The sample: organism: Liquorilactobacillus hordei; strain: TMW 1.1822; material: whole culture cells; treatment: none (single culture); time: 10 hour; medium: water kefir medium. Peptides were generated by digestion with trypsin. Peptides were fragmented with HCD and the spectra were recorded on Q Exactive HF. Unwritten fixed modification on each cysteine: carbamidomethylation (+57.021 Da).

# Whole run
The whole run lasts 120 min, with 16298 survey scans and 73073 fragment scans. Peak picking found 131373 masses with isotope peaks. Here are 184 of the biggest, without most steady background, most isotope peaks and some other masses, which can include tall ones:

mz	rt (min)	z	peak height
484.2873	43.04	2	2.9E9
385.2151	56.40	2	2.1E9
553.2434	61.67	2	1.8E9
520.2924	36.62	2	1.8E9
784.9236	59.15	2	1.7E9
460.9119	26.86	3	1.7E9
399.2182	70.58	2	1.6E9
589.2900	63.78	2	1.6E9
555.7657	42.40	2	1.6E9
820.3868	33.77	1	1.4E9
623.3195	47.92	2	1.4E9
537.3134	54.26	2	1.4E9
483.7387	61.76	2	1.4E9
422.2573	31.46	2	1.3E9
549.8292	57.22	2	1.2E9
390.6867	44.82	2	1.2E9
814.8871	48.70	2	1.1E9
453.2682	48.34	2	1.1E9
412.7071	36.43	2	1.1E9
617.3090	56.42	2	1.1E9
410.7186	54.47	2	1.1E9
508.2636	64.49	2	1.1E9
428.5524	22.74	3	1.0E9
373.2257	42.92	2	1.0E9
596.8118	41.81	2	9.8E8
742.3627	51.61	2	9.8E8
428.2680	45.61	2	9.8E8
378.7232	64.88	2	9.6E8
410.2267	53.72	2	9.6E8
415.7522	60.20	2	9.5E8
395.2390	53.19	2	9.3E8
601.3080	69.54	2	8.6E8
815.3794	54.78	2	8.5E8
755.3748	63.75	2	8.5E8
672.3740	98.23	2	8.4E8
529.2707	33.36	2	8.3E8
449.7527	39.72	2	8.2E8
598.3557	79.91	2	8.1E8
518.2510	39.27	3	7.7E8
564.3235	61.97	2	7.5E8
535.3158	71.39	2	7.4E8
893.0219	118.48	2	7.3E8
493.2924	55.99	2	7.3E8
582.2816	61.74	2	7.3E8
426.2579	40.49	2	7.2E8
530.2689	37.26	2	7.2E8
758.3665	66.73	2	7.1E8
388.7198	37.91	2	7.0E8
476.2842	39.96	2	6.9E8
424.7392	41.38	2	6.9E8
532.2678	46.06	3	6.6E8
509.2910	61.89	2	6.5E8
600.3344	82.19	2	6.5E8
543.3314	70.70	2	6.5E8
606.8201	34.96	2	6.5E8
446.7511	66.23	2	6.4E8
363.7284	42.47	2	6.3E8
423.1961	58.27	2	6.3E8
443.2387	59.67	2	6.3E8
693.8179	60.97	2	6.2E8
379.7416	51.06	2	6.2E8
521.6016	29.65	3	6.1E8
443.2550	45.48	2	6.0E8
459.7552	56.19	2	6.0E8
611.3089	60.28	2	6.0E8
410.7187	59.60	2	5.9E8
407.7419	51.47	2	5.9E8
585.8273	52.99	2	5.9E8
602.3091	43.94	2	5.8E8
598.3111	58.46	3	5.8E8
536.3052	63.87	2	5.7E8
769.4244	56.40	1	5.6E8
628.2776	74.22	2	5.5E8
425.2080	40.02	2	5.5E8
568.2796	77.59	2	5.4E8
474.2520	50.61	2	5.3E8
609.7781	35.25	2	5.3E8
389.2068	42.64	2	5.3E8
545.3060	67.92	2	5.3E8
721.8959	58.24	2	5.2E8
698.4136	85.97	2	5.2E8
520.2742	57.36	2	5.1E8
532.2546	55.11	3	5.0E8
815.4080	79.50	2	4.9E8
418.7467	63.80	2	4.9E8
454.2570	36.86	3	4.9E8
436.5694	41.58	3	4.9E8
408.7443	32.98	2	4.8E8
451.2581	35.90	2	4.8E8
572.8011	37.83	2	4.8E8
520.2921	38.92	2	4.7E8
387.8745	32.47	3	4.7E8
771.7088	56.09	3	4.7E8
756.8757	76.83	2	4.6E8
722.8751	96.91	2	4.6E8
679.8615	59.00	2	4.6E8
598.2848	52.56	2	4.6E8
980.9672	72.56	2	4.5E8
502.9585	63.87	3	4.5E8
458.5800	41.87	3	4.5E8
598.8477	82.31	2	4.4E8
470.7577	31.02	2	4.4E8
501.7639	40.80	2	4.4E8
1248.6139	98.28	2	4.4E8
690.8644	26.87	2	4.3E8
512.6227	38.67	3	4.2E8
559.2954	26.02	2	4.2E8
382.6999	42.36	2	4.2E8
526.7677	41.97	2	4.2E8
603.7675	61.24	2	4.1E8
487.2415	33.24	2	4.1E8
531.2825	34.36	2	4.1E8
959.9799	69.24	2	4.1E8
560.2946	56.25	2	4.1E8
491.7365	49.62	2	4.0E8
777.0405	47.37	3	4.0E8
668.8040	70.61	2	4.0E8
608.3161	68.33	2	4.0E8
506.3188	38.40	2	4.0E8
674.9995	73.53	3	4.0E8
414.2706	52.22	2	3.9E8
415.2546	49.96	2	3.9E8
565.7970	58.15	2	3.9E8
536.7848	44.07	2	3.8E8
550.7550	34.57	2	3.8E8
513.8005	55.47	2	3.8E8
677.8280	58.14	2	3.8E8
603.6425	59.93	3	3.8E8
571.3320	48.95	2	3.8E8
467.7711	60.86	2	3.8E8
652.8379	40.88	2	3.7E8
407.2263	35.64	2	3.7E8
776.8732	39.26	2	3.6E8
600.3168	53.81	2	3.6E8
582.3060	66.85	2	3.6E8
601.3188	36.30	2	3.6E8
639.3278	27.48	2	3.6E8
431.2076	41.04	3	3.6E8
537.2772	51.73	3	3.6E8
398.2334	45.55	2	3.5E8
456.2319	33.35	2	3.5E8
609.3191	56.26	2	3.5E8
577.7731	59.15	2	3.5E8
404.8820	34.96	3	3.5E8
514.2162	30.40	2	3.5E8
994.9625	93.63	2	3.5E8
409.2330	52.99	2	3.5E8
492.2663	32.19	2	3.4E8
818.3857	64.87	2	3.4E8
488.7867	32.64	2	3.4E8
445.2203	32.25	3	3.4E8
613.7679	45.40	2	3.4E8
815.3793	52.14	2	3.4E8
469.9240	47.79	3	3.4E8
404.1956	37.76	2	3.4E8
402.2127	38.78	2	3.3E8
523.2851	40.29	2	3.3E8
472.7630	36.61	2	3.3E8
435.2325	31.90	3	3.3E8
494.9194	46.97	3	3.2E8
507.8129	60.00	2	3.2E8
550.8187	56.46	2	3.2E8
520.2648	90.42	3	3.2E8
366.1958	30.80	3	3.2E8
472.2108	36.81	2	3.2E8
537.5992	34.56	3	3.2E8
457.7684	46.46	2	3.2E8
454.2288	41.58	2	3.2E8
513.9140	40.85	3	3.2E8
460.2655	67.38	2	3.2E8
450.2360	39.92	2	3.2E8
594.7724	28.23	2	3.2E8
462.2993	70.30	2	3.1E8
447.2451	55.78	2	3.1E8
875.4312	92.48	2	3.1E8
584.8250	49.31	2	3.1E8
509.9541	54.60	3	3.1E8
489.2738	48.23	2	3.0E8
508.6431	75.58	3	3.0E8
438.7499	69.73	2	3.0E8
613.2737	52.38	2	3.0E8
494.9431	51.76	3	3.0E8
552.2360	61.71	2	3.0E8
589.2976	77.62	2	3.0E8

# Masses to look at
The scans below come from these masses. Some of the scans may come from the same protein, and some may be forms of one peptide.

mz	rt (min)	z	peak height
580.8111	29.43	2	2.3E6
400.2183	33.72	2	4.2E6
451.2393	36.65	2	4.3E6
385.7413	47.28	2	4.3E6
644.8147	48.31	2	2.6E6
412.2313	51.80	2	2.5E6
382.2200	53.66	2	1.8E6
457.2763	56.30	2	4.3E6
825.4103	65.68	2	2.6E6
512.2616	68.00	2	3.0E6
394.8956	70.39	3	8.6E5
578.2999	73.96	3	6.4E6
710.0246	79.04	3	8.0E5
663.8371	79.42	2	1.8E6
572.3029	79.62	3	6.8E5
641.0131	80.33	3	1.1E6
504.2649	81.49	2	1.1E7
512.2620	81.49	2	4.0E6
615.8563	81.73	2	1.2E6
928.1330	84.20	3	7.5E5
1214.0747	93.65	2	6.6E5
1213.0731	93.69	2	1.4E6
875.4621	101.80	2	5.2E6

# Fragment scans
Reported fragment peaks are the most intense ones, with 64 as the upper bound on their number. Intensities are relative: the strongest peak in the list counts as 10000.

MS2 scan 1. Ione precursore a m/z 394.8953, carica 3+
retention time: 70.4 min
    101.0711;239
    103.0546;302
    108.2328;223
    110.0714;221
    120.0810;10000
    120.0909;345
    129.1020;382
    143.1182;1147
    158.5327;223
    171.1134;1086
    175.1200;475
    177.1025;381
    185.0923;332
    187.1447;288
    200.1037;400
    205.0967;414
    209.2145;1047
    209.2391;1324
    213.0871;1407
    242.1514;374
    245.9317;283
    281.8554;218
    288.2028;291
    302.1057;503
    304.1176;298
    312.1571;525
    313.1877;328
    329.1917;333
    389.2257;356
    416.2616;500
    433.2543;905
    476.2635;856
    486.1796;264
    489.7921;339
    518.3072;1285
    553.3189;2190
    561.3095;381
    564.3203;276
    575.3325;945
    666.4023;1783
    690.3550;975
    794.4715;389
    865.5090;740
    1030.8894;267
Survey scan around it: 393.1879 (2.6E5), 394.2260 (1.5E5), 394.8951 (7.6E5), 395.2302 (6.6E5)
Fragment matches:
ion	m/z
y1 +R	175.1200
y2 +L	288.2028
y3 +Q	416.2616
y4 +H	553.3189
y5 +L	666.4023
y6 +Q	794.4715
y7 +A	865.5090
y7++	433.2543
y8++ +L	489.7921
y9++ +G	518.3072
b2 +FG	205.0967
b4 +LA	389.2257
a2	177.1025
int. GL-CO	143.1182
int. GL	171.1134
int. AQ	200.1037
int. QL	242.1514
int. LAQ	313.1877
immonium Q	101.0711
immonium H	110.0714
immonium F	120.0810
Likeliest peptide: FGLAQLHQLR
Confidence: 0.99
Protein: ATP-dependent DNA helicase RecG (BSQ49_07605, A0A3Q8CYU2, Liquorilactobacillus hordei)

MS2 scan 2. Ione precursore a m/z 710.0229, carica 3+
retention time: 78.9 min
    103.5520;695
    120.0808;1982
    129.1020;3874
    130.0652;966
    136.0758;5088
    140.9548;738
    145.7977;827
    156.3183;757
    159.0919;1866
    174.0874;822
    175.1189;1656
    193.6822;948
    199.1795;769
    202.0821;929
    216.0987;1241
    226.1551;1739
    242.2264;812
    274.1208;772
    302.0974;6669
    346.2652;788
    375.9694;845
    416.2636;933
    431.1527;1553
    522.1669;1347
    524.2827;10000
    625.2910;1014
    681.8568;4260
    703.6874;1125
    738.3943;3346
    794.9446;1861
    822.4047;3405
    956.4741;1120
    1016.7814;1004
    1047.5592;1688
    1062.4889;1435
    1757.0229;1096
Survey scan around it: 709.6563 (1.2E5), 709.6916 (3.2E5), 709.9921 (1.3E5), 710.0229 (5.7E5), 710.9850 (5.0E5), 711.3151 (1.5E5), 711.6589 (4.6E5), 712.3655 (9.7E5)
Fragment matches:
ion	m/z
y1 +R	175.1189
y4 +GIA	416.2636
y7 +NEY	822.4047
y9 +PK	1047.5592
y9++	524.2827
y12++ +ISD	681.8568
y13++ +L	738.3943
y14++ +L	794.9446
y16++ +YC	956.4741
b2 +QS	216.0987
b4-NH3	522.1669
b9-H2O	1062.4889
p-H2O+++	703.6874
int. PK	226.1551
int. CL	274.1208
immonium Y	136.0758
Likeliest peptide: QSYCLLISDPKNEYGIAR via the M+1 peak
Confidence: 0.90
Protein: ATP-dependent DNA helicase RecG (BSQ49_07605, A0A3Q8CYU2, Liquorilactobacillus hordei)

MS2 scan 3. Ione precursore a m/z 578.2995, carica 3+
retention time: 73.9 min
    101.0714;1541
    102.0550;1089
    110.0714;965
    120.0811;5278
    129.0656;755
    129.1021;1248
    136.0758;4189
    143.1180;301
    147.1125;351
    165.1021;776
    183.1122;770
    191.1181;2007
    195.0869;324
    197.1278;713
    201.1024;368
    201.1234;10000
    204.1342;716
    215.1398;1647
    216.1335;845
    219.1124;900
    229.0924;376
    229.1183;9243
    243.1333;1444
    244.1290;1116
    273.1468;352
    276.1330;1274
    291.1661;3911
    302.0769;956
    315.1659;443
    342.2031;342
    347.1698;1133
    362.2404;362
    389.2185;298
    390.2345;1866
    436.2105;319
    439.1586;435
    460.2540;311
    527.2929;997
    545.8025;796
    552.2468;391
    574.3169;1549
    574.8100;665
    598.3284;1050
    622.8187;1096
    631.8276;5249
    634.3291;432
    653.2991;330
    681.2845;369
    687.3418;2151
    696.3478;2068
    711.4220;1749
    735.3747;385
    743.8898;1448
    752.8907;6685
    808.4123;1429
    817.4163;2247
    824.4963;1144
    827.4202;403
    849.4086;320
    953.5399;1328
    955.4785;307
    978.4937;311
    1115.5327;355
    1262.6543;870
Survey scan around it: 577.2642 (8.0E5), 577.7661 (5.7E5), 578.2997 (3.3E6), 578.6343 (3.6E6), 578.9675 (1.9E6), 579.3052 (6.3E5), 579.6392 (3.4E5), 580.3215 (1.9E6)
Fragment matches: no assignments
Likeliest peptide: unassigned

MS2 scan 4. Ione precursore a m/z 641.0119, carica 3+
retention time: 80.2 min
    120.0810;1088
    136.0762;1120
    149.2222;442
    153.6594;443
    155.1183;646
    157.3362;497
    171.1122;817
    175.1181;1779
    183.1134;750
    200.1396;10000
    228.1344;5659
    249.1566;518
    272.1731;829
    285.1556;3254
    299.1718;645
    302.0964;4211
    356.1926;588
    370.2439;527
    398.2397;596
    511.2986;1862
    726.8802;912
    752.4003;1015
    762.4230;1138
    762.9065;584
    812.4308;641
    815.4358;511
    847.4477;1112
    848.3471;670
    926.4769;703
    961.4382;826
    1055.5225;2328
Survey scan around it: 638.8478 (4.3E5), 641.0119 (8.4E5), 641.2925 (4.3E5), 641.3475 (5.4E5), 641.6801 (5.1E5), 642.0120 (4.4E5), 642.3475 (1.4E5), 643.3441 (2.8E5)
Fragment matches:
ion	m/z
y1 +R	175.1181
y8	812.4308
y9 +N	926.4769
y10 +E	1055.5225
y14++	726.8802
y17++ +GIA	847.4477
b2 +NI	228.1344
b3 +G	285.1556
b4 +I	398.2397
a2	200.1396
a4	370.2439
int. IG	171.1122
int. GIAG	299.1718
int. AGLN	356.1926
Likeliest peptide: NIGIAGLNIENSAHTGALR
Confidence: 0.90
Protein: LacI family transcriptional regulator (BSQ49_01970, A0A3Q8C8Q0, Liquorilactobacillus hordei)

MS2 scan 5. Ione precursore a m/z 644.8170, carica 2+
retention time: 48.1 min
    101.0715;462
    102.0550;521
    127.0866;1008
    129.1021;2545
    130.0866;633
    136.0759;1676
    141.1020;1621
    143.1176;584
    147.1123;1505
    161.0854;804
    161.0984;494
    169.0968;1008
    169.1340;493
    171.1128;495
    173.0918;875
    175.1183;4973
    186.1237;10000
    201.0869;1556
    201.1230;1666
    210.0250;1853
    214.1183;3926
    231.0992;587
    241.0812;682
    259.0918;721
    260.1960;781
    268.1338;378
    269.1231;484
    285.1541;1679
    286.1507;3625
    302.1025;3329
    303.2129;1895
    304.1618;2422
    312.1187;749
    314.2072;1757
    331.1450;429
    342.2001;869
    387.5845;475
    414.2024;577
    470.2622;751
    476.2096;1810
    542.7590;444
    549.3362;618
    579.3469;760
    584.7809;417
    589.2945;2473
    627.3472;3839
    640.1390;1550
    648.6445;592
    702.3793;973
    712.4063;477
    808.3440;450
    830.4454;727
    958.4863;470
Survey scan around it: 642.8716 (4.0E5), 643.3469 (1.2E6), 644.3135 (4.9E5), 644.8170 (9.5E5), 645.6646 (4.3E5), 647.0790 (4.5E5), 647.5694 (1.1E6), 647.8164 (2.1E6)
Fragment matches:
ion	m/z
y1 +R	175.1183
y2 +E	304.1618
y4 +GD	476.2096
y5 +I	589.2945
y6 +I	702.3793
y7 +Q	830.4454
y8 +Q	958.4863
b2 +EE	259.0918
y2-H2O	286.1507
b2-H2O	241.0812
b3-H2O	312.1187
a1	102.0550
a2	231.0992
immonium Q	101.0715
Likeliest peptide: EEAQQIIGDER via the M+1 peak
Confidence: 0.99
Protein: ATP-dependent DNA helicase RecG (BSQ49_07605, A0A3Q8CYU2, Liquorilactobacillus hordei)

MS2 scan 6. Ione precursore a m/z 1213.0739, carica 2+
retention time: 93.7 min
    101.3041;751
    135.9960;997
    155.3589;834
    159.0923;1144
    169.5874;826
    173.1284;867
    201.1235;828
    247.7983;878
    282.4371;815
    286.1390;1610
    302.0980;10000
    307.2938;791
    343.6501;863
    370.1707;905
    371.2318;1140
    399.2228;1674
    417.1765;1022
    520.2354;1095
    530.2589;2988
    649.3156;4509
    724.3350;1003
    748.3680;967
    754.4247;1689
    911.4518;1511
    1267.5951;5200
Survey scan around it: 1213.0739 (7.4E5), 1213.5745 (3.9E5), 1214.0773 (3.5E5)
Fragment matches:
ion	m/z
y6	649.3156
y8 +YV	911.4518
y11 +PCV	1267.5951
b3 +DLG	286.1390
b4 +L	399.2228
b5 +M	530.2589
a2	201.1235
Likeliest peptide: DLGLMIGNETNPCVYVGTTNEK
Confidence: 0.90
Protein: Uncharacterized protein (BSQ49_07145, A0A3S6QPR1, Liquorilactobacillus hordei)

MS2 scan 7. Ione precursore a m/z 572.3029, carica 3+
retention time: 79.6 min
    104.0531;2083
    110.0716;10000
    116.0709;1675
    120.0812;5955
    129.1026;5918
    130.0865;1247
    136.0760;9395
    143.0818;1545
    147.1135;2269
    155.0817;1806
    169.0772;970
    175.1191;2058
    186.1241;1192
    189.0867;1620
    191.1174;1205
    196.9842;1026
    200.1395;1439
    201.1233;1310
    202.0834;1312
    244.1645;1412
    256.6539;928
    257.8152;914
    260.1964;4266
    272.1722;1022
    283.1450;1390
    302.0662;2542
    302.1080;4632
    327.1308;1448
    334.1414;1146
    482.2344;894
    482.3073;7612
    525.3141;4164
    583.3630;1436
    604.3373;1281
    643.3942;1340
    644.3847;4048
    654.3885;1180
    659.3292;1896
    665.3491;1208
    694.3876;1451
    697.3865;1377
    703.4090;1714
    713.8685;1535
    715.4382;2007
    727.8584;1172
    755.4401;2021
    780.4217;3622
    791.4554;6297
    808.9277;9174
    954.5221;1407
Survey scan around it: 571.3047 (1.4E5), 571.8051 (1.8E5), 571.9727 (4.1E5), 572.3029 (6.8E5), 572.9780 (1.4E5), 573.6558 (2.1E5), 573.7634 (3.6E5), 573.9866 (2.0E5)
Fragment matches:
ion	m/z
y1 +R	175.1191
y2 +P	272.1722
y4 +PI	482.3073
y5 +T	583.3630
y6 +A	654.3885
y7 +T	755.4401
b2 +GK	186.1241
b7	697.3865
immonium M	104.0531
Likeliest peptide: GKSPDVLMMTATPIPR via the M+1 peak
Confidence: 0.99
Protein: ATP-dependent DNA helicase RecG (BSQ49_07605, A0A3Q8CYU2, Liquorilactobacillus hordei)

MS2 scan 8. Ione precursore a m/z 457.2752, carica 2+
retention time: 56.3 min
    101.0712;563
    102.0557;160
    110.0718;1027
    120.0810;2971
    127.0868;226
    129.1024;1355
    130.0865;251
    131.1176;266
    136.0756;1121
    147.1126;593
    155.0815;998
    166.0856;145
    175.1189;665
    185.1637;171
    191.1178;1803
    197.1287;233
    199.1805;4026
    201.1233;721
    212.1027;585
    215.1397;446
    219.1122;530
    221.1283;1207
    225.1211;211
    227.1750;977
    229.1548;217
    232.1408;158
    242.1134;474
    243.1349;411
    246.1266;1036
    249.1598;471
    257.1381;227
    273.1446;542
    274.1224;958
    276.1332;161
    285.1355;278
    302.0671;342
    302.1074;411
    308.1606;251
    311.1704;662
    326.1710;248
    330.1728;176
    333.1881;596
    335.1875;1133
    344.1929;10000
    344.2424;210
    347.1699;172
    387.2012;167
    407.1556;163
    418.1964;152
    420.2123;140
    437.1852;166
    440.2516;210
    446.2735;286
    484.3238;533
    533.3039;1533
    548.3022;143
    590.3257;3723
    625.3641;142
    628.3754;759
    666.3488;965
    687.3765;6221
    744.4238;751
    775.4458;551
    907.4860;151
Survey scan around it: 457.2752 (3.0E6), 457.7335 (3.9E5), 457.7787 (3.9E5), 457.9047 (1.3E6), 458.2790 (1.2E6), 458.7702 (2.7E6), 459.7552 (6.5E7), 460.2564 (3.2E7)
Fragment matches:
ion	m/z
y1 +R	175.1189
y2 +G	232.1408
y3 +T	333.1881
y4 +L	446.2735
y5 +S	533.3039
y6 +G	590.3257
y7 +P	687.3765
y7++	344.1929
b2 +LI	227.1750
y7-H2O++	335.1875
a2	199.1805
int. PG-CO	127.0868
int. PG	155.0815
int. LT-H2O	197.1287
int. SL	201.1233
int. LT	215.1397
int. PGS	242.1134
Likeliest peptide: LIPGSLTGR
Confidence: 0.99
Protein: LD-carboxypeptidase (BSQ49_02060, A0A3Q8CCA9, Liquorilactobacillus hordei)

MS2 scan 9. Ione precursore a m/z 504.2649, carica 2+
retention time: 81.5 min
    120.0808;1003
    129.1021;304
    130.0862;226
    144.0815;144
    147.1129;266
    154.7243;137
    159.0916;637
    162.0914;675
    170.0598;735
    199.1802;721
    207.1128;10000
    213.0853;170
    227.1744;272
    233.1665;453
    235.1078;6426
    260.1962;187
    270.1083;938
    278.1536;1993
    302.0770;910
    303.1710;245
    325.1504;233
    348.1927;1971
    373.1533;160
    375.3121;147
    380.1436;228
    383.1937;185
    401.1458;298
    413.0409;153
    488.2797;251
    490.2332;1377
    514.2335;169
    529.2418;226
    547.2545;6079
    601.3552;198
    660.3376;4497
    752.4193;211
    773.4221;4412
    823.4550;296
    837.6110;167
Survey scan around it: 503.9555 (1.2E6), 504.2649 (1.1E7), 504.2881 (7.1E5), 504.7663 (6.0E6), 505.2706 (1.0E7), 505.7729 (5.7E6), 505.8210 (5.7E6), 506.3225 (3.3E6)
Fragment matches:
ion	m/z
y1 +K	147.1129
y2 +M	278.1536
y4 +PD	490.2332
y5 +G	547.2545
y6 +L	660.3376
y7 +L	773.4221
b2 +SF	235.1078
b3 +L	348.1927
y1-H2O	129.1021
y1-NH3	130.0862
y5-H2O	529.2418
a2	207.1128
int. LL-CO	199.1802
int. PD	213.0853
int. LL	227.1744
int. GPD	270.1083
int. LGPD	383.1937
int. GPDM	401.1458
immonium F	120.0808
Likeliest peptide: SFLLGPDMK
Confidence: 0.99
Protein: Uncharacterized protein (BSQ49_07145, A0A3S6QPR1, Liquorilactobacillus hordei)

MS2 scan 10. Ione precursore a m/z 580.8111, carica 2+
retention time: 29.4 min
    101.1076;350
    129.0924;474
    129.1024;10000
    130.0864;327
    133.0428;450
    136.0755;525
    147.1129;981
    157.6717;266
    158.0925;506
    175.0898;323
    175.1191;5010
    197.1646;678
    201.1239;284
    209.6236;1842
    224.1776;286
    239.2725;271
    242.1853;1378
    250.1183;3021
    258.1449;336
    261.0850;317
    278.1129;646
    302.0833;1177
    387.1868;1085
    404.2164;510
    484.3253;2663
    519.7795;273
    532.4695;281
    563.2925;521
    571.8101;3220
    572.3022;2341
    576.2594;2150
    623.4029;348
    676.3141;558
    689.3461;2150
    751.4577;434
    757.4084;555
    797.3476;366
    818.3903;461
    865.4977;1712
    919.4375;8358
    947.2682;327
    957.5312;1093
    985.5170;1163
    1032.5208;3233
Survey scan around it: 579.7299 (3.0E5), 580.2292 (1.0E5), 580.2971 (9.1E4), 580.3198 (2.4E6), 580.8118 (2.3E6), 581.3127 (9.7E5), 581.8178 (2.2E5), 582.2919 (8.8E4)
Fragment matches:
ion	m/z
y1 +K	147.1129
y3 +QE	404.2164
y5 +GD	576.2594
y6 +I	689.3461
y7 +E	818.3903
y8 +T	919.4375
y9 +I	1032.5208
b2 +KI	242.1853
b7	757.4084
y1-H2O	129.1024
y1-NH3	130.0864
y2-H2O	258.1449
y3-NH3	387.1868
b2-H2O	224.1776
a1	101.1076
p-H2O++	571.8101
p-NH3++	572.3022
Likeliest peptide: KITEIGDQEK
Confidence: 0.99
Protein: ATP-dependent DNA helicase RecG (BSQ49_07605, A0A3Q8CYU2, Liquorilactobacillus hordei)

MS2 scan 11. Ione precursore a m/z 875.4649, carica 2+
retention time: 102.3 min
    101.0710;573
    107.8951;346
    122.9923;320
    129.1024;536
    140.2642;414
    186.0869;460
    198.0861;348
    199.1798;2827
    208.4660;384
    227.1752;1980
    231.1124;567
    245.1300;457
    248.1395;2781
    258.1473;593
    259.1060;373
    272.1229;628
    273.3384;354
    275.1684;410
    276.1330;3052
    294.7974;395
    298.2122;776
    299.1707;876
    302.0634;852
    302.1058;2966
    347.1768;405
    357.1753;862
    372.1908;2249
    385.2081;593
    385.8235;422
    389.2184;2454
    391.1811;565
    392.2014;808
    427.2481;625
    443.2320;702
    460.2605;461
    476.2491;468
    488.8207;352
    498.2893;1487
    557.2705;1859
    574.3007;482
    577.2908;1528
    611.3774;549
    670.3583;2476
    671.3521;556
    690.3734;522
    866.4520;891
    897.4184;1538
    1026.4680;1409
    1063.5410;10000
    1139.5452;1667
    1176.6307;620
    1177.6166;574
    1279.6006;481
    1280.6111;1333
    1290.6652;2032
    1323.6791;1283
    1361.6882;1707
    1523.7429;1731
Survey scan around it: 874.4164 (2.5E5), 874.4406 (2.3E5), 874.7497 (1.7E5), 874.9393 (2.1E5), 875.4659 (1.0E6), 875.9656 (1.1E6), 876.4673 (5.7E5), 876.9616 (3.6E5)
Fragment matches:
ion	m/z
y2 +QK	275.1684
y4 +NS	476.2491
y5 +T	577.2908
y6 +L	690.3734
y9 +PFE	1063.5410
y10 +L	1176.6307
y11 +N	1290.6652
y12 +A	1361.6882
b2 +QF	276.1330
b3 +I	389.2184
b4 +A	460.2605
b5 +N	574.3007
y1-H2O	129.1024
y2-NH3	258.1473
b2-NH3	259.1060
b3-NH3	372.1908
b4-NH3	443.2320
b5-NH3	557.2705
b6-NH3	670.3583
a1	101.0710
a2	248.1395
p-H2O++	866.4520
int. AN	186.0869
int. PF	245.1300
int. IAN	299.1707
Likeliest peptide: QFIANLPFELTNSQK
Confidence: 0.99
Protein: ATP-dependent DNA helicase RecG (BSQ49_07605, A0A3Q8CYU2, Liquorilactobacillus hordei)
Probably mixed in: IIAEALLEYETLDEK [z=2] - b2 227.1752, b3 298.2122, y3 391.1811, b5 498.2893, b6 611.3774, y7 897.4184, y9 1139.5452, y13 1523.7429

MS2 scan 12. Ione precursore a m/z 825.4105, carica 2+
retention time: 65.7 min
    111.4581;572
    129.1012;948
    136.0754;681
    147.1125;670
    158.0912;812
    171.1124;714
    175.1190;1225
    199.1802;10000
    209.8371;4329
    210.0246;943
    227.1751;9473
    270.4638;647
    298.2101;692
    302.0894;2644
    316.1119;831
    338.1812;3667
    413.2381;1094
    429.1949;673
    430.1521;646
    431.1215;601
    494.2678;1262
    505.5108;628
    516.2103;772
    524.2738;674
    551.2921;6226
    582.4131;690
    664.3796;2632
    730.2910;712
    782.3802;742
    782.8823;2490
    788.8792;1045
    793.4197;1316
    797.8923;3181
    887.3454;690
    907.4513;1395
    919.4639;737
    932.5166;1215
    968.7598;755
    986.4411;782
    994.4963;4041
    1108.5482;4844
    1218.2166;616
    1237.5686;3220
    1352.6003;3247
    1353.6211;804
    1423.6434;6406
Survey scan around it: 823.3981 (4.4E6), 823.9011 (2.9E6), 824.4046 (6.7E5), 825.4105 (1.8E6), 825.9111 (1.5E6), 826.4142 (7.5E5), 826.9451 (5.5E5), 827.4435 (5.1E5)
Fragment matches:
ion	m/z
y1 +R	175.1190
y2 +Y	338.1812
y4 +GV	494.2678
y5 +G	551.2921
y6 +L	664.3796
y7 +E	793.4197
y8 +N	907.4513
y9 +S	994.4963
y10 +N	1108.5482
y11 +E	1237.5686
y12 +D	1352.6003
y13 +A	1423.6434
b2 +IL	227.1751
b3 +A	298.2101
b4 +D	413.2381
b9	986.4411
y1-NH3	158.0912
b5-H2O	524.2738
a2	199.1802
int. LG	171.1124
int. ADE	316.1119
int. LADE	429.1949
immonium Y	136.0754
Likeliest peptide: ILADENSNELGGVYR
Confidence: 0.99
Protein: ATP-dependent DNA helicase RecG (BSQ49_07605, A0A3Q8CYU2, Liquorilactobacillus hordei)

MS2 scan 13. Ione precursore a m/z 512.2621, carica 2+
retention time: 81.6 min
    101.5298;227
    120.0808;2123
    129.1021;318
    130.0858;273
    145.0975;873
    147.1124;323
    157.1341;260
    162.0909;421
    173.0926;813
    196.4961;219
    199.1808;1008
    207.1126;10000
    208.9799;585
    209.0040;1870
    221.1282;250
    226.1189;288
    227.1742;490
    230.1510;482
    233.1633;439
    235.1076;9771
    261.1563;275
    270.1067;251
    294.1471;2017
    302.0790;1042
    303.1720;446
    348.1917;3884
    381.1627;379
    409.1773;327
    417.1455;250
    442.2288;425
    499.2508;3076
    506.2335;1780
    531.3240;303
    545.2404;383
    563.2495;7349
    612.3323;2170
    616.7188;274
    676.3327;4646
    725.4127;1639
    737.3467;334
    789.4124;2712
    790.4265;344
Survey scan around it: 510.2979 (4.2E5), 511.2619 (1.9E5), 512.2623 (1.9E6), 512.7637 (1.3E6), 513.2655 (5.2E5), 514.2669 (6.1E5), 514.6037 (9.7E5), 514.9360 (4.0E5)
Against scan 9, this peptide measures about 15.99 Da heavier. Shared peaks include scan 9's b2, b3 and y1. Shifted by that mass: that scan's y2 to 294.1471, y4 to 506.2335, y5 to 563.2495, y6 to 676.3327, y7 to 789.4124.
Fragment matches:
ion	m/z
y1 +K	147.1124
y2 +M(ox)	294.1471
y3 +D	409.1773
y4 +P	506.2335
y5 +G	563.2495
y6 +L	676.3327
y7 +L	789.4124
b2 +SF	235.1076
b3 +L	348.1917
y1-H2O	129.1021
y1-NH3	130.0858
y2-CH4SO	230.1510
y4-CH4SO	442.2288
y5-CH4SO	499.2508
y5-H2O	545.2404
y6-CH4SO	612.3323
a2	207.1126
int. LL-CO	199.1808
int. LL	227.1742
int. GPD	270.1067
int. GPDM(ox)	417.1455
immonium F	120.0808
Likeliest peptide: SFLLGPDM(ox)K
Confidence: 0.99
Protein: Uncharacterized protein (BSQ49_07145, A0A3S6QPR1, Liquorilactobacillus hordei)

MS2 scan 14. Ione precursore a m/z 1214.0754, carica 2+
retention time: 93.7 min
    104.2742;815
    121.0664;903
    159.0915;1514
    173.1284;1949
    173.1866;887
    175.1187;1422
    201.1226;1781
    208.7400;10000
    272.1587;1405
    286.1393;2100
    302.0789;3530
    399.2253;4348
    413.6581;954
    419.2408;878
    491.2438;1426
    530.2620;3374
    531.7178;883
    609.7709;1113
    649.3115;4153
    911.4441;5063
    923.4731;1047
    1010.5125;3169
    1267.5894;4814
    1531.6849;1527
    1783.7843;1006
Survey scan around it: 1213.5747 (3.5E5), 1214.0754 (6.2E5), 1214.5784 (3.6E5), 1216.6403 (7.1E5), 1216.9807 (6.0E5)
Fragment matches:
ion	m/z
y4	491.2438
y6 +GT	649.3115
y8 +YV	911.4441
y9 +V	1010.5125
y11 +PC	1267.5894
b3 +DLG	286.1393
b4 +L	399.2253
b5 +M	530.2620
a2	201.1226
Likeliest peptide: DLGLMIGNETNPCVYVGTTNEK via the M+2 peak
Confidence: 0.80
Other possibilities: DLGLMIGN(deam)ETNPCVYVGTTNEK via the M+1 peak (0.05)
Protein: Uncharacterized protein (BSQ49_07145, A0A3S6QPR1, Liquorilactobacillus hordei)

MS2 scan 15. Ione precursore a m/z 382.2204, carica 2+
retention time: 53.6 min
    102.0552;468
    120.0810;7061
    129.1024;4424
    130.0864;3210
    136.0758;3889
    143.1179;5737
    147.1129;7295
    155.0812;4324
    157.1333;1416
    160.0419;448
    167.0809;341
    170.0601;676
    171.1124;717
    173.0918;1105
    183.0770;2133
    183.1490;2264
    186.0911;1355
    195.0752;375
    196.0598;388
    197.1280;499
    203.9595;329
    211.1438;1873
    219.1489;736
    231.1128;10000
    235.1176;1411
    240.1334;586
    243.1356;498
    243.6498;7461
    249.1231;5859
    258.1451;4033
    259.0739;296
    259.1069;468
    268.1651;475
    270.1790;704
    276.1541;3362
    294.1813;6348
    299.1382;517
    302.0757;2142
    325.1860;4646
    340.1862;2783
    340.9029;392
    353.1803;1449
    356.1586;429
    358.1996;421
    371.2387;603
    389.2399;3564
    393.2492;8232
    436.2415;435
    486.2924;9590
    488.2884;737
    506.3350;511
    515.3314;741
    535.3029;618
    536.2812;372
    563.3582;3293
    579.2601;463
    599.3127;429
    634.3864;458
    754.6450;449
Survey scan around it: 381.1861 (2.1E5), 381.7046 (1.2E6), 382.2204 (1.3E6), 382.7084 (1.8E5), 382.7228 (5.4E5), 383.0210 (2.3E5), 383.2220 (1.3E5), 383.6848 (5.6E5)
Fragment matches:
ion	m/z
y1 +K	147.1129
y2 +F	294.1813
y3 +V	393.2492
y4 +I	506.3350
y5 +G	563.3582
y6 +A	634.3864
y1-H2O	129.1024
y1-NH3	130.0864
b2-H2O	183.0770
b4-H2O	353.1803
b6-H2O	599.3127
a1	102.0552
a2	173.0918
int. GIV	270.1790
immonium F	120.0810
Likeliest peptide: EAGIVFK
Confidence: 0.99
Protein: LacI family transcriptional regulator (BSQ49_01970, A0A3Q8C8Q0, Liquorilactobacillus hordei)

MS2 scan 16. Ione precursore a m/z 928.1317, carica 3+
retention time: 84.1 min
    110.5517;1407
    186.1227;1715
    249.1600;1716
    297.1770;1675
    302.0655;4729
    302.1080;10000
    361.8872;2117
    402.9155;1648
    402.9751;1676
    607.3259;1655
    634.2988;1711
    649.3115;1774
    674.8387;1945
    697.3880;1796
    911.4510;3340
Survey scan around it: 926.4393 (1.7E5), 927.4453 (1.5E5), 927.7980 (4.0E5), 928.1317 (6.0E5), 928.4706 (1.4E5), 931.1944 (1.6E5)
Fragment matches:
ion	m/z
y6	649.3115
y8 +YV	911.4510
y11++ +PCV	634.2988
Likeliest peptide: VLKDLGLM(ox)IGNETNPCVYVGTTNEK via the M+1 peak
Confidence: 0.55
Protein: Uncharacterized protein (BSQ49_07145, A0A3S6QPR1, Liquorilactobacillus hordei), if the peptide is right

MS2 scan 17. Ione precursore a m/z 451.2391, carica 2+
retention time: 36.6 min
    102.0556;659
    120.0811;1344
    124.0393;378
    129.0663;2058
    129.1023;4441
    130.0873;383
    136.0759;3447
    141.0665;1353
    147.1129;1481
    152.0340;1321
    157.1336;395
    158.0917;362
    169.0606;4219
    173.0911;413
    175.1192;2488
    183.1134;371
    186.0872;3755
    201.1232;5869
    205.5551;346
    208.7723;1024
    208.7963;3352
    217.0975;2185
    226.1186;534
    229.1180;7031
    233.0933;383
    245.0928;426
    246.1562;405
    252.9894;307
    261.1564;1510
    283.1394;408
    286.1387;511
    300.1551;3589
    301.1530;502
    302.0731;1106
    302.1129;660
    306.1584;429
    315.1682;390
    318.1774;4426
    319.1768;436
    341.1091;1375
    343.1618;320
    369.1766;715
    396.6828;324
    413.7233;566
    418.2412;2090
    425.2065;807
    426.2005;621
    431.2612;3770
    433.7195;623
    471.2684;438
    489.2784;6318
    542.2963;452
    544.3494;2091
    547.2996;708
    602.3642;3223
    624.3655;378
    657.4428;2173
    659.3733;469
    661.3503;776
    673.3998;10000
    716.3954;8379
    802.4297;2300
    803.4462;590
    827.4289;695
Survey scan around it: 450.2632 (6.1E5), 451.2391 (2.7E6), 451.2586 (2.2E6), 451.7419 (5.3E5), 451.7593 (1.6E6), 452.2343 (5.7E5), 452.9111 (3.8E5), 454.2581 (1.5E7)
Fragment matches:
ion	m/z
y1 +K	147.1129
y2 +N	261.1564
y3 +G	318.1774
y4 +L	431.2612
y5 +I	544.3494
y6 +D	659.3733
y7 +G	716.3954
b2 +GQ	186.0872
y1-H2O	129.1023
y1-NH3	130.0873
y3-NH3	301.1530
y8-NH3	827.4289
y8-H2O++	413.7233
b2-NH3	169.0606
b4-NH3	341.1091
a2	158.0917
int. GDI	286.1387
Likeliest peptide: GQGDILGNK
Confidence: 0.99
Protein: ATP-dependent DNA helicase RecG (BSQ49_07605, A0A3Q8CYU2, Liquorilactobacillus hordei)
Probably mixed in: VEALATAAR [z=2] - y1 175.1192, b2 229.1180, y2 246.1562, b3 300.1551, y4 418.2412, y5 489.2784, y6 602.3642, y7 673.3998

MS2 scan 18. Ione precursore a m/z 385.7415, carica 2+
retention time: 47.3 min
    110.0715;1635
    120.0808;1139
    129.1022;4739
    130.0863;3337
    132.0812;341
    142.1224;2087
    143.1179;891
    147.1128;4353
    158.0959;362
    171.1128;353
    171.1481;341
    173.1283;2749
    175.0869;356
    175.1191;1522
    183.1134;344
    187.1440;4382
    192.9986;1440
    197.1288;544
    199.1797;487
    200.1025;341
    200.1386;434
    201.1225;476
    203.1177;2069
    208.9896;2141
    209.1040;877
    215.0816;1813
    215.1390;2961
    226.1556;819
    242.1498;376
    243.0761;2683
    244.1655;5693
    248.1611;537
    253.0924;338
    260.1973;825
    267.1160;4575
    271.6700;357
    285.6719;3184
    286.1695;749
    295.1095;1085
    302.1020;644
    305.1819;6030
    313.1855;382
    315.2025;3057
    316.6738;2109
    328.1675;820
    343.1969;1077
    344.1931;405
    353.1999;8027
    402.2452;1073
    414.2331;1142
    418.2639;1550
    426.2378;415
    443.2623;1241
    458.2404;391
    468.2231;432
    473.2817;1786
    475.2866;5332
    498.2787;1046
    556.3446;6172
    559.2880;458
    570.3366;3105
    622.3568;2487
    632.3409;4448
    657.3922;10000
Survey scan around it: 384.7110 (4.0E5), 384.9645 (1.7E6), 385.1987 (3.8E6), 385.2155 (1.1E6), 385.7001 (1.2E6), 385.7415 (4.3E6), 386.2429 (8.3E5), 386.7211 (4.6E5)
Fragment matches:
ion	m/z
y1 +K	147.1128
y2 +P	244.1655
y3 +A	315.2025
y4 +Q	443.2623
y5 +L	556.3446
y6 +T	657.3922
b2 +IT	215.1390
y1-H2O	129.1022
y1-NH3	130.0863
y2-H2O	226.1556
y4-NH3	426.2378
b2-H2O	197.1288
a2	187.1440
int. LQA	313.1855
int. TLQ	343.1969
int. TLQA	414.2331
Likeliest peptide: ITLQAPK
Confidence: 0.99
Protein: LD-carboxypeptidase (BSQ49_02060, A0A3Q8CCA9, Liquorilactobacillus hordei)
Probably mixed in: M(ox)FGLGTK [z=2] - y2 248.1611, b2 295.1095, y3 305.1819, y4 418.2639, y5 475.2866, y6 622.3568

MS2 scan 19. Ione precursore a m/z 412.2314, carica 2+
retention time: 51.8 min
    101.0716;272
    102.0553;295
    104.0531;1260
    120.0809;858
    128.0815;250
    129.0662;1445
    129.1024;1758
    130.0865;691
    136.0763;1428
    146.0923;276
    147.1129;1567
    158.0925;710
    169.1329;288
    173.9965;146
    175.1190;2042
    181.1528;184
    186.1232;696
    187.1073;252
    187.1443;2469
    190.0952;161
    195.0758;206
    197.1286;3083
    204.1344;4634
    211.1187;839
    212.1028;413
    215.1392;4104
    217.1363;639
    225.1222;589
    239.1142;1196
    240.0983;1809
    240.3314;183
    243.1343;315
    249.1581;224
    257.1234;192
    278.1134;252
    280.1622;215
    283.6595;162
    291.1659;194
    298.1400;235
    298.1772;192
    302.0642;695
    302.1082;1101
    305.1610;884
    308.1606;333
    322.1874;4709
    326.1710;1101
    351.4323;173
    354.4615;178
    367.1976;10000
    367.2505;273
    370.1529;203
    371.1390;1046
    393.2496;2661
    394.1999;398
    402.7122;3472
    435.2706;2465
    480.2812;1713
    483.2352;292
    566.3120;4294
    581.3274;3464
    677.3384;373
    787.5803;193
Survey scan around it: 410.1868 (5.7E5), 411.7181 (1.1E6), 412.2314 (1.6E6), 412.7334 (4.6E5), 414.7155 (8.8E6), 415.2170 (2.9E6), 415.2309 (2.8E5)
Fragment matches:
ion	m/z
y1 +K	147.1129
y2 +G	204.1344
y3 +Y	367.1976
y4 +I	480.2812
y5 +T	581.3274
y5++	291.1659
b2 +EL	243.1343
y1-H2O	129.1024
y1-NH3	130.0865
y2-H2O	186.1232
y2-NH3	187.1073
b2-H2O	225.1222
b3-H2O	326.1710
a1	102.0553
a2	215.1392
immonium Y	136.0763
Likeliest peptide: ELTIYGK
Confidence: 0.99
Protein: ATP-dependent DNA helicase RecG (BSQ49_07605, A0A3Q8CYU2, Liquorilactobacillus hordei)

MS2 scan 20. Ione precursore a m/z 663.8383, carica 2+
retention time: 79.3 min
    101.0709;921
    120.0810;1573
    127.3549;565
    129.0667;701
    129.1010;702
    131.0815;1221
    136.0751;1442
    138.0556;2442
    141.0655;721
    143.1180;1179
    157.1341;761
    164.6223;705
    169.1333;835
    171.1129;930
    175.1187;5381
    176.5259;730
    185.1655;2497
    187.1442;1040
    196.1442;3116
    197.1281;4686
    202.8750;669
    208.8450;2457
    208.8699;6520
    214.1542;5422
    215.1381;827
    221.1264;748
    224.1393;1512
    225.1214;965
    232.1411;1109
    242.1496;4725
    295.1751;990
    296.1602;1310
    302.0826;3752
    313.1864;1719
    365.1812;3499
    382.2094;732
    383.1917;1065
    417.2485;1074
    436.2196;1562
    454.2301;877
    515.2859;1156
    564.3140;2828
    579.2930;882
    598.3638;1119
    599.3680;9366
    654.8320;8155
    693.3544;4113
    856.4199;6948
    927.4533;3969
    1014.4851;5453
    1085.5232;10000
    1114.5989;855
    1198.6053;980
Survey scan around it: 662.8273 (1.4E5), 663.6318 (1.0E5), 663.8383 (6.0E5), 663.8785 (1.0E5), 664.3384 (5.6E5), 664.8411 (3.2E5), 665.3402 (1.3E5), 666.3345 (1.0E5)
Fragment matches:
ion	m/z
y1 +R	175.1187
y3 +IE	417.2485
y4 +F	564.3140
y5 +E	693.3544
y6 +Y	856.4199
y7 +A	927.4533
y8 +S	1014.4851
y9 +A	1085.5232
y10 +L	1198.6053
b2 +QL	242.1496
b3 +A	313.1864
b2-H2O	224.1393
b2-NH3	225.1214
b3-H2O	295.1751
b3-NH3	296.1602
b4-H2O	382.2094
b4-NH3	383.1917
b5-NH3	454.2301
a1	101.0709
a2	214.1542
p-H2O++	654.8320
immonium F	120.0810
immonium Y	136.0751
Likeliest peptide: QLASAYEFIER
Confidence: 0.99
Protein: ATP-dependent DNA helicase RecG (BSQ49_07605, A0A3Q8CYU2, Liquorilactobacillus hordei)

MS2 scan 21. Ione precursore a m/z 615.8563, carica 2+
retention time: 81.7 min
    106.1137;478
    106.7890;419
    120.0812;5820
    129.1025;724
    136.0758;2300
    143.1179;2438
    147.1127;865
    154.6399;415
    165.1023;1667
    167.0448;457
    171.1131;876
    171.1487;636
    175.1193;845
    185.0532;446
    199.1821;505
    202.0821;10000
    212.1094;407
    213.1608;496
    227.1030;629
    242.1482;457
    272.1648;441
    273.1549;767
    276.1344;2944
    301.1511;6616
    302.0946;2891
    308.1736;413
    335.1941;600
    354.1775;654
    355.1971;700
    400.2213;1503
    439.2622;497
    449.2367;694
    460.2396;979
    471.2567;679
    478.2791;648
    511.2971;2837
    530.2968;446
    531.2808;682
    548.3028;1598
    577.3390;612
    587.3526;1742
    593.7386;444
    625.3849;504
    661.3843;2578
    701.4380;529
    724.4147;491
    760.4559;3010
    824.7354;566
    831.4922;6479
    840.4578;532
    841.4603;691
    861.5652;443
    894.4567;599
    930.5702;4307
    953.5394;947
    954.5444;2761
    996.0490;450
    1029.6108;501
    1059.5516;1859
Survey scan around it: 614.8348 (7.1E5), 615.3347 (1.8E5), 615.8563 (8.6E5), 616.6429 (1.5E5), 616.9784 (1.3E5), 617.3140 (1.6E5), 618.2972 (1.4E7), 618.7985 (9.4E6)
Fragment matches:
ion	m/z
y1 +K	147.1127
y3 +ST	335.1941
y4 +N	449.2367
y5 +V	548.3028
y6 +I	661.3843
y7 +V	760.4559
y8 +A	831.4922
y9 +V	930.5702
b2 +SN	202.0821
b3 +V	301.1511
b4 +V	400.2213
b5 +A	471.2567
y1-H2O	129.1025
y5-H2O	530.2968
y5-NH3	531.2808
b2-NH3	185.0532
a3	273.1549
int. VA-CO	143.1179
int. VA	171.1131
int. VI	213.1608
Likeliest peptide: SNVVAVIVNSTK
Confidence: 0.99
Protein: LacI family transcriptional regulator (BSQ49_01970, A0A3Q8C8Q0, Liquorilactobacillus hordei)

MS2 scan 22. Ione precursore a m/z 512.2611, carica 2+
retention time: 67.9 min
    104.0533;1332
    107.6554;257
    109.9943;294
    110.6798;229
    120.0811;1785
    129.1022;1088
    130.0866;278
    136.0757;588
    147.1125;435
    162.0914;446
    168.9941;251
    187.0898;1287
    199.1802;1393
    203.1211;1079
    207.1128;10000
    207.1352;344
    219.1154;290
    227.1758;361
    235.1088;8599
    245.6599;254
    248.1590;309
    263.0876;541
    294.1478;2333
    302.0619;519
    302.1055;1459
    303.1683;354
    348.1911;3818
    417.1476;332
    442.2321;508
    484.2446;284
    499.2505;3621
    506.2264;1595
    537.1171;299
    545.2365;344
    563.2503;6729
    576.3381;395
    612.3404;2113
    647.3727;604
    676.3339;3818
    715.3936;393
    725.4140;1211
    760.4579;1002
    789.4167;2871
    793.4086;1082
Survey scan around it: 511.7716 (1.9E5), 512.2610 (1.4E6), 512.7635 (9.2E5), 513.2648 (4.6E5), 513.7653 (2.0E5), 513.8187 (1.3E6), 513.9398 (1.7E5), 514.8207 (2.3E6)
The same precursor as scan 13, but 14 min earlier. The peaks in common include scan 13's b2, b3, y1, y2, y4, y5, y6 and y7.
Fragment matches:
ion	m/z
y1 +K	147.1125
y2 +M(ox)	294.1478
y4 +PD	506.2264
y5 +G	563.2503
y6 +L	676.3339
y7 +L	789.4167
b2 +SF	235.1088
b3 +L	348.1911
y1-H2O	129.1022
y1-NH3	130.0866
y4-CH4SO	442.2321
y5-CH4SO	499.2505
y5-H2O	545.2365
y7-CH4SO	725.4140
a2	207.1128
int. LL-CO	199.1802
int. LL	227.1758
immonium M	104.0533
immonium F	120.0811
Likeliest peptide: SFLLGPDM(ox)K
Confidence: 0.99
Protein: Uncharacterized protein (BSQ49_07145, A0A3S6QPR1, Liquorilactobacillus hordei)

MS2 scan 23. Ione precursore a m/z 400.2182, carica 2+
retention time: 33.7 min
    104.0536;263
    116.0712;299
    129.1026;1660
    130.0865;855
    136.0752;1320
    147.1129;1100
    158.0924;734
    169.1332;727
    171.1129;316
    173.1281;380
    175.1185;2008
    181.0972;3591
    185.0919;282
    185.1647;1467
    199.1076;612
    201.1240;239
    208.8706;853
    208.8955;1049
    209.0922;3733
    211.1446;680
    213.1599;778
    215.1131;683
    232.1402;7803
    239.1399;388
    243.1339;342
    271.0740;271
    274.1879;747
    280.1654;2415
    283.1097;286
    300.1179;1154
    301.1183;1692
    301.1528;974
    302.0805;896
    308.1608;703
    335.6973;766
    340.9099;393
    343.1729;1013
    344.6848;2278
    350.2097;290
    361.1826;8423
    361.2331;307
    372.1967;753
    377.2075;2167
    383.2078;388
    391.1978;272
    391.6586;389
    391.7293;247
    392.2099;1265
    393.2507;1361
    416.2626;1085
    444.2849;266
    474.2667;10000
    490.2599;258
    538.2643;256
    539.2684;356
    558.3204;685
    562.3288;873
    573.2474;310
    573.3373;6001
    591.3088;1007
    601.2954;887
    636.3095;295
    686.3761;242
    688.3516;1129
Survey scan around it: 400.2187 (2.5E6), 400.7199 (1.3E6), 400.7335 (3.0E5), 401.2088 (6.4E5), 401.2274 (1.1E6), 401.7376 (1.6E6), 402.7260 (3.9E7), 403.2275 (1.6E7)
Fragment matches:
ion	m/z
y1 +R	175.1185
y2 +G	232.1402
y3 +E	361.1826
y4 +L	474.2667
y5 +V	573.3373
y6++ +P	335.6973
y1-NH3	158.0924
y2-NH3	215.1131
y3-H2O	343.1729
b2-H2O	209.0922
b3-H2O	308.1608
a2	199.1076
int. VL-CO	185.1647
int. VL	213.1599
int. LE	243.1339
Likeliest peptide: EPVLEGR
Confidence: 0.99
Protein: LD-carboxypeptidase (BSQ49_02060, A0A3Q8CCA9, Liquorilactobacillus hordei)

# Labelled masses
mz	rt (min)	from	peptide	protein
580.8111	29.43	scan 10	KITEIGDQEK	ATP-dependent DNA helicase RecG (A0A3Q8CYU2)
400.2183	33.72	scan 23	EPVLEGR	LD-carboxypeptidase (A0A3Q8CCA9)
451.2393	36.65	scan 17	GQGDILGNK	ATP-dependent DNA helicase RecG (A0A3Q8CYU2)
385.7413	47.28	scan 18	ITLQAPK	LD-carboxypeptidase (A0A3Q8CCA9)
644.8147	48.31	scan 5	EEAQQIIGDER via the M+1 peak	ATP-dependent DNA helicase RecG (A0A3Q8CYU2)
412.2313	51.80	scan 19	ELTIYGK	ATP-dependent DNA helicase RecG (A0A3Q8CYU2)
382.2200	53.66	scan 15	EAGIVFK	LacI family transcriptional regulator (A0A3Q8C8Q0)
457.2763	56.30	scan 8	LIPGSLTGR	LD-carboxypeptidase (A0A3Q8CCA9)
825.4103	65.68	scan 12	ILADENSNELGGVYR	ATP-dependent DNA helicase RecG (A0A3Q8CYU2)
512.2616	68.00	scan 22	SFLLGPDM(ox)K	Uncharacterized protein (A0A3S6QPR1)
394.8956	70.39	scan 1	FGLAQLHQLR	ATP-dependent DNA helicase RecG (A0A3Q8CYU2)
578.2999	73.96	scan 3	unassigned	-
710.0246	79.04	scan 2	QSYCLLISDPKNEYGIAR via the M+1 peak	ATP-dependent DNA helicase RecG (A0A3Q8CYU2)
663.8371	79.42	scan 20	QLASAYEFIER	ATP-dependent DNA helicase RecG (A0A3Q8CYU2)
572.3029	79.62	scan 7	GKSPDVLMMTATPIPR via the M+1 peak	ATP-dependent DNA helicase RecG (A0A3Q8CYU2)
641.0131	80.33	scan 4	NIGIAGLNIENSAHTGALR	LacI family transcriptional regulator (A0A3Q8C8Q0)
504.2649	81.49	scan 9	SFLLGPDMK	Uncharacterized protein (A0A3S6QPR1)
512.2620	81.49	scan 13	SFLLGPDM(ox)K	Uncharacterized protein (A0A3S6QPR1)
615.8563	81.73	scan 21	SNVVAVIVNSTK	LacI family transcriptional regulator (A0A3Q8C8Q0)
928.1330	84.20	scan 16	VLKDLGLM(ox)IGNETNPCVYVGTTNEK via the M+1 peak (uncertain)	Uncharacterized protein (A0A3S6QPR1), if the peptide is right
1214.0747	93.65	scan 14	DLGLMIGNETNPCVYVGTTNEK via the M+2 peak (uncertain)	Uncharacterized protein (A0A3S6QPR1)
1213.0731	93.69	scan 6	DLGLMIGNETNPCVYVGTTNEK	Uncharacterized protein (A0A3S6QPR1)
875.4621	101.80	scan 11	QFIANLPFELTNSQK	ATP-dependent DNA helicase RecG (A0A3Q8CYU2)

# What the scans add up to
- Scans 1, 2, 5, 7, 10, 11, 12, 17, 19 and 20: 10 peptides of ATP-dependent DNA helicase RecG (BSQ49_07605, A0A3Q8CYU2, Liquorilactobacillus hordei). These scans cover residues 49-58, 111-117, 130-144, 245-259, 401-416, 450-460, 556-565, 574-591, 613-621 and 645-655 of its 679 residues.
- Scans 4, 15 and 21: 3 peptides of LacI family transcriptional regulator (BSQ49_01970, A0A3Q8C8Q0, Liquorilactobacillus hordei). These scans cover residues 61-72, 181-199 and 209-215 of its 335 residues.
- Scans 6, 9, 13, 14 and 22: 2 peptides of Uncharacterized protein (BSQ49_07145, A0A3S6QPR1, Liquorilactobacillus hordei). These scans cover residues 7-28 and 61-69 of its 98 residues. Scan 16 may belong here too.
- Scans 8, 18 and 23: 3 peptides of LD-carboxypeptidase (BSQ49_02060, A0A3Q8CCA9, Liquorilactobacillus hordei). These scans cover residues 34-42, 156-162 and 190-196 of its 320 residues.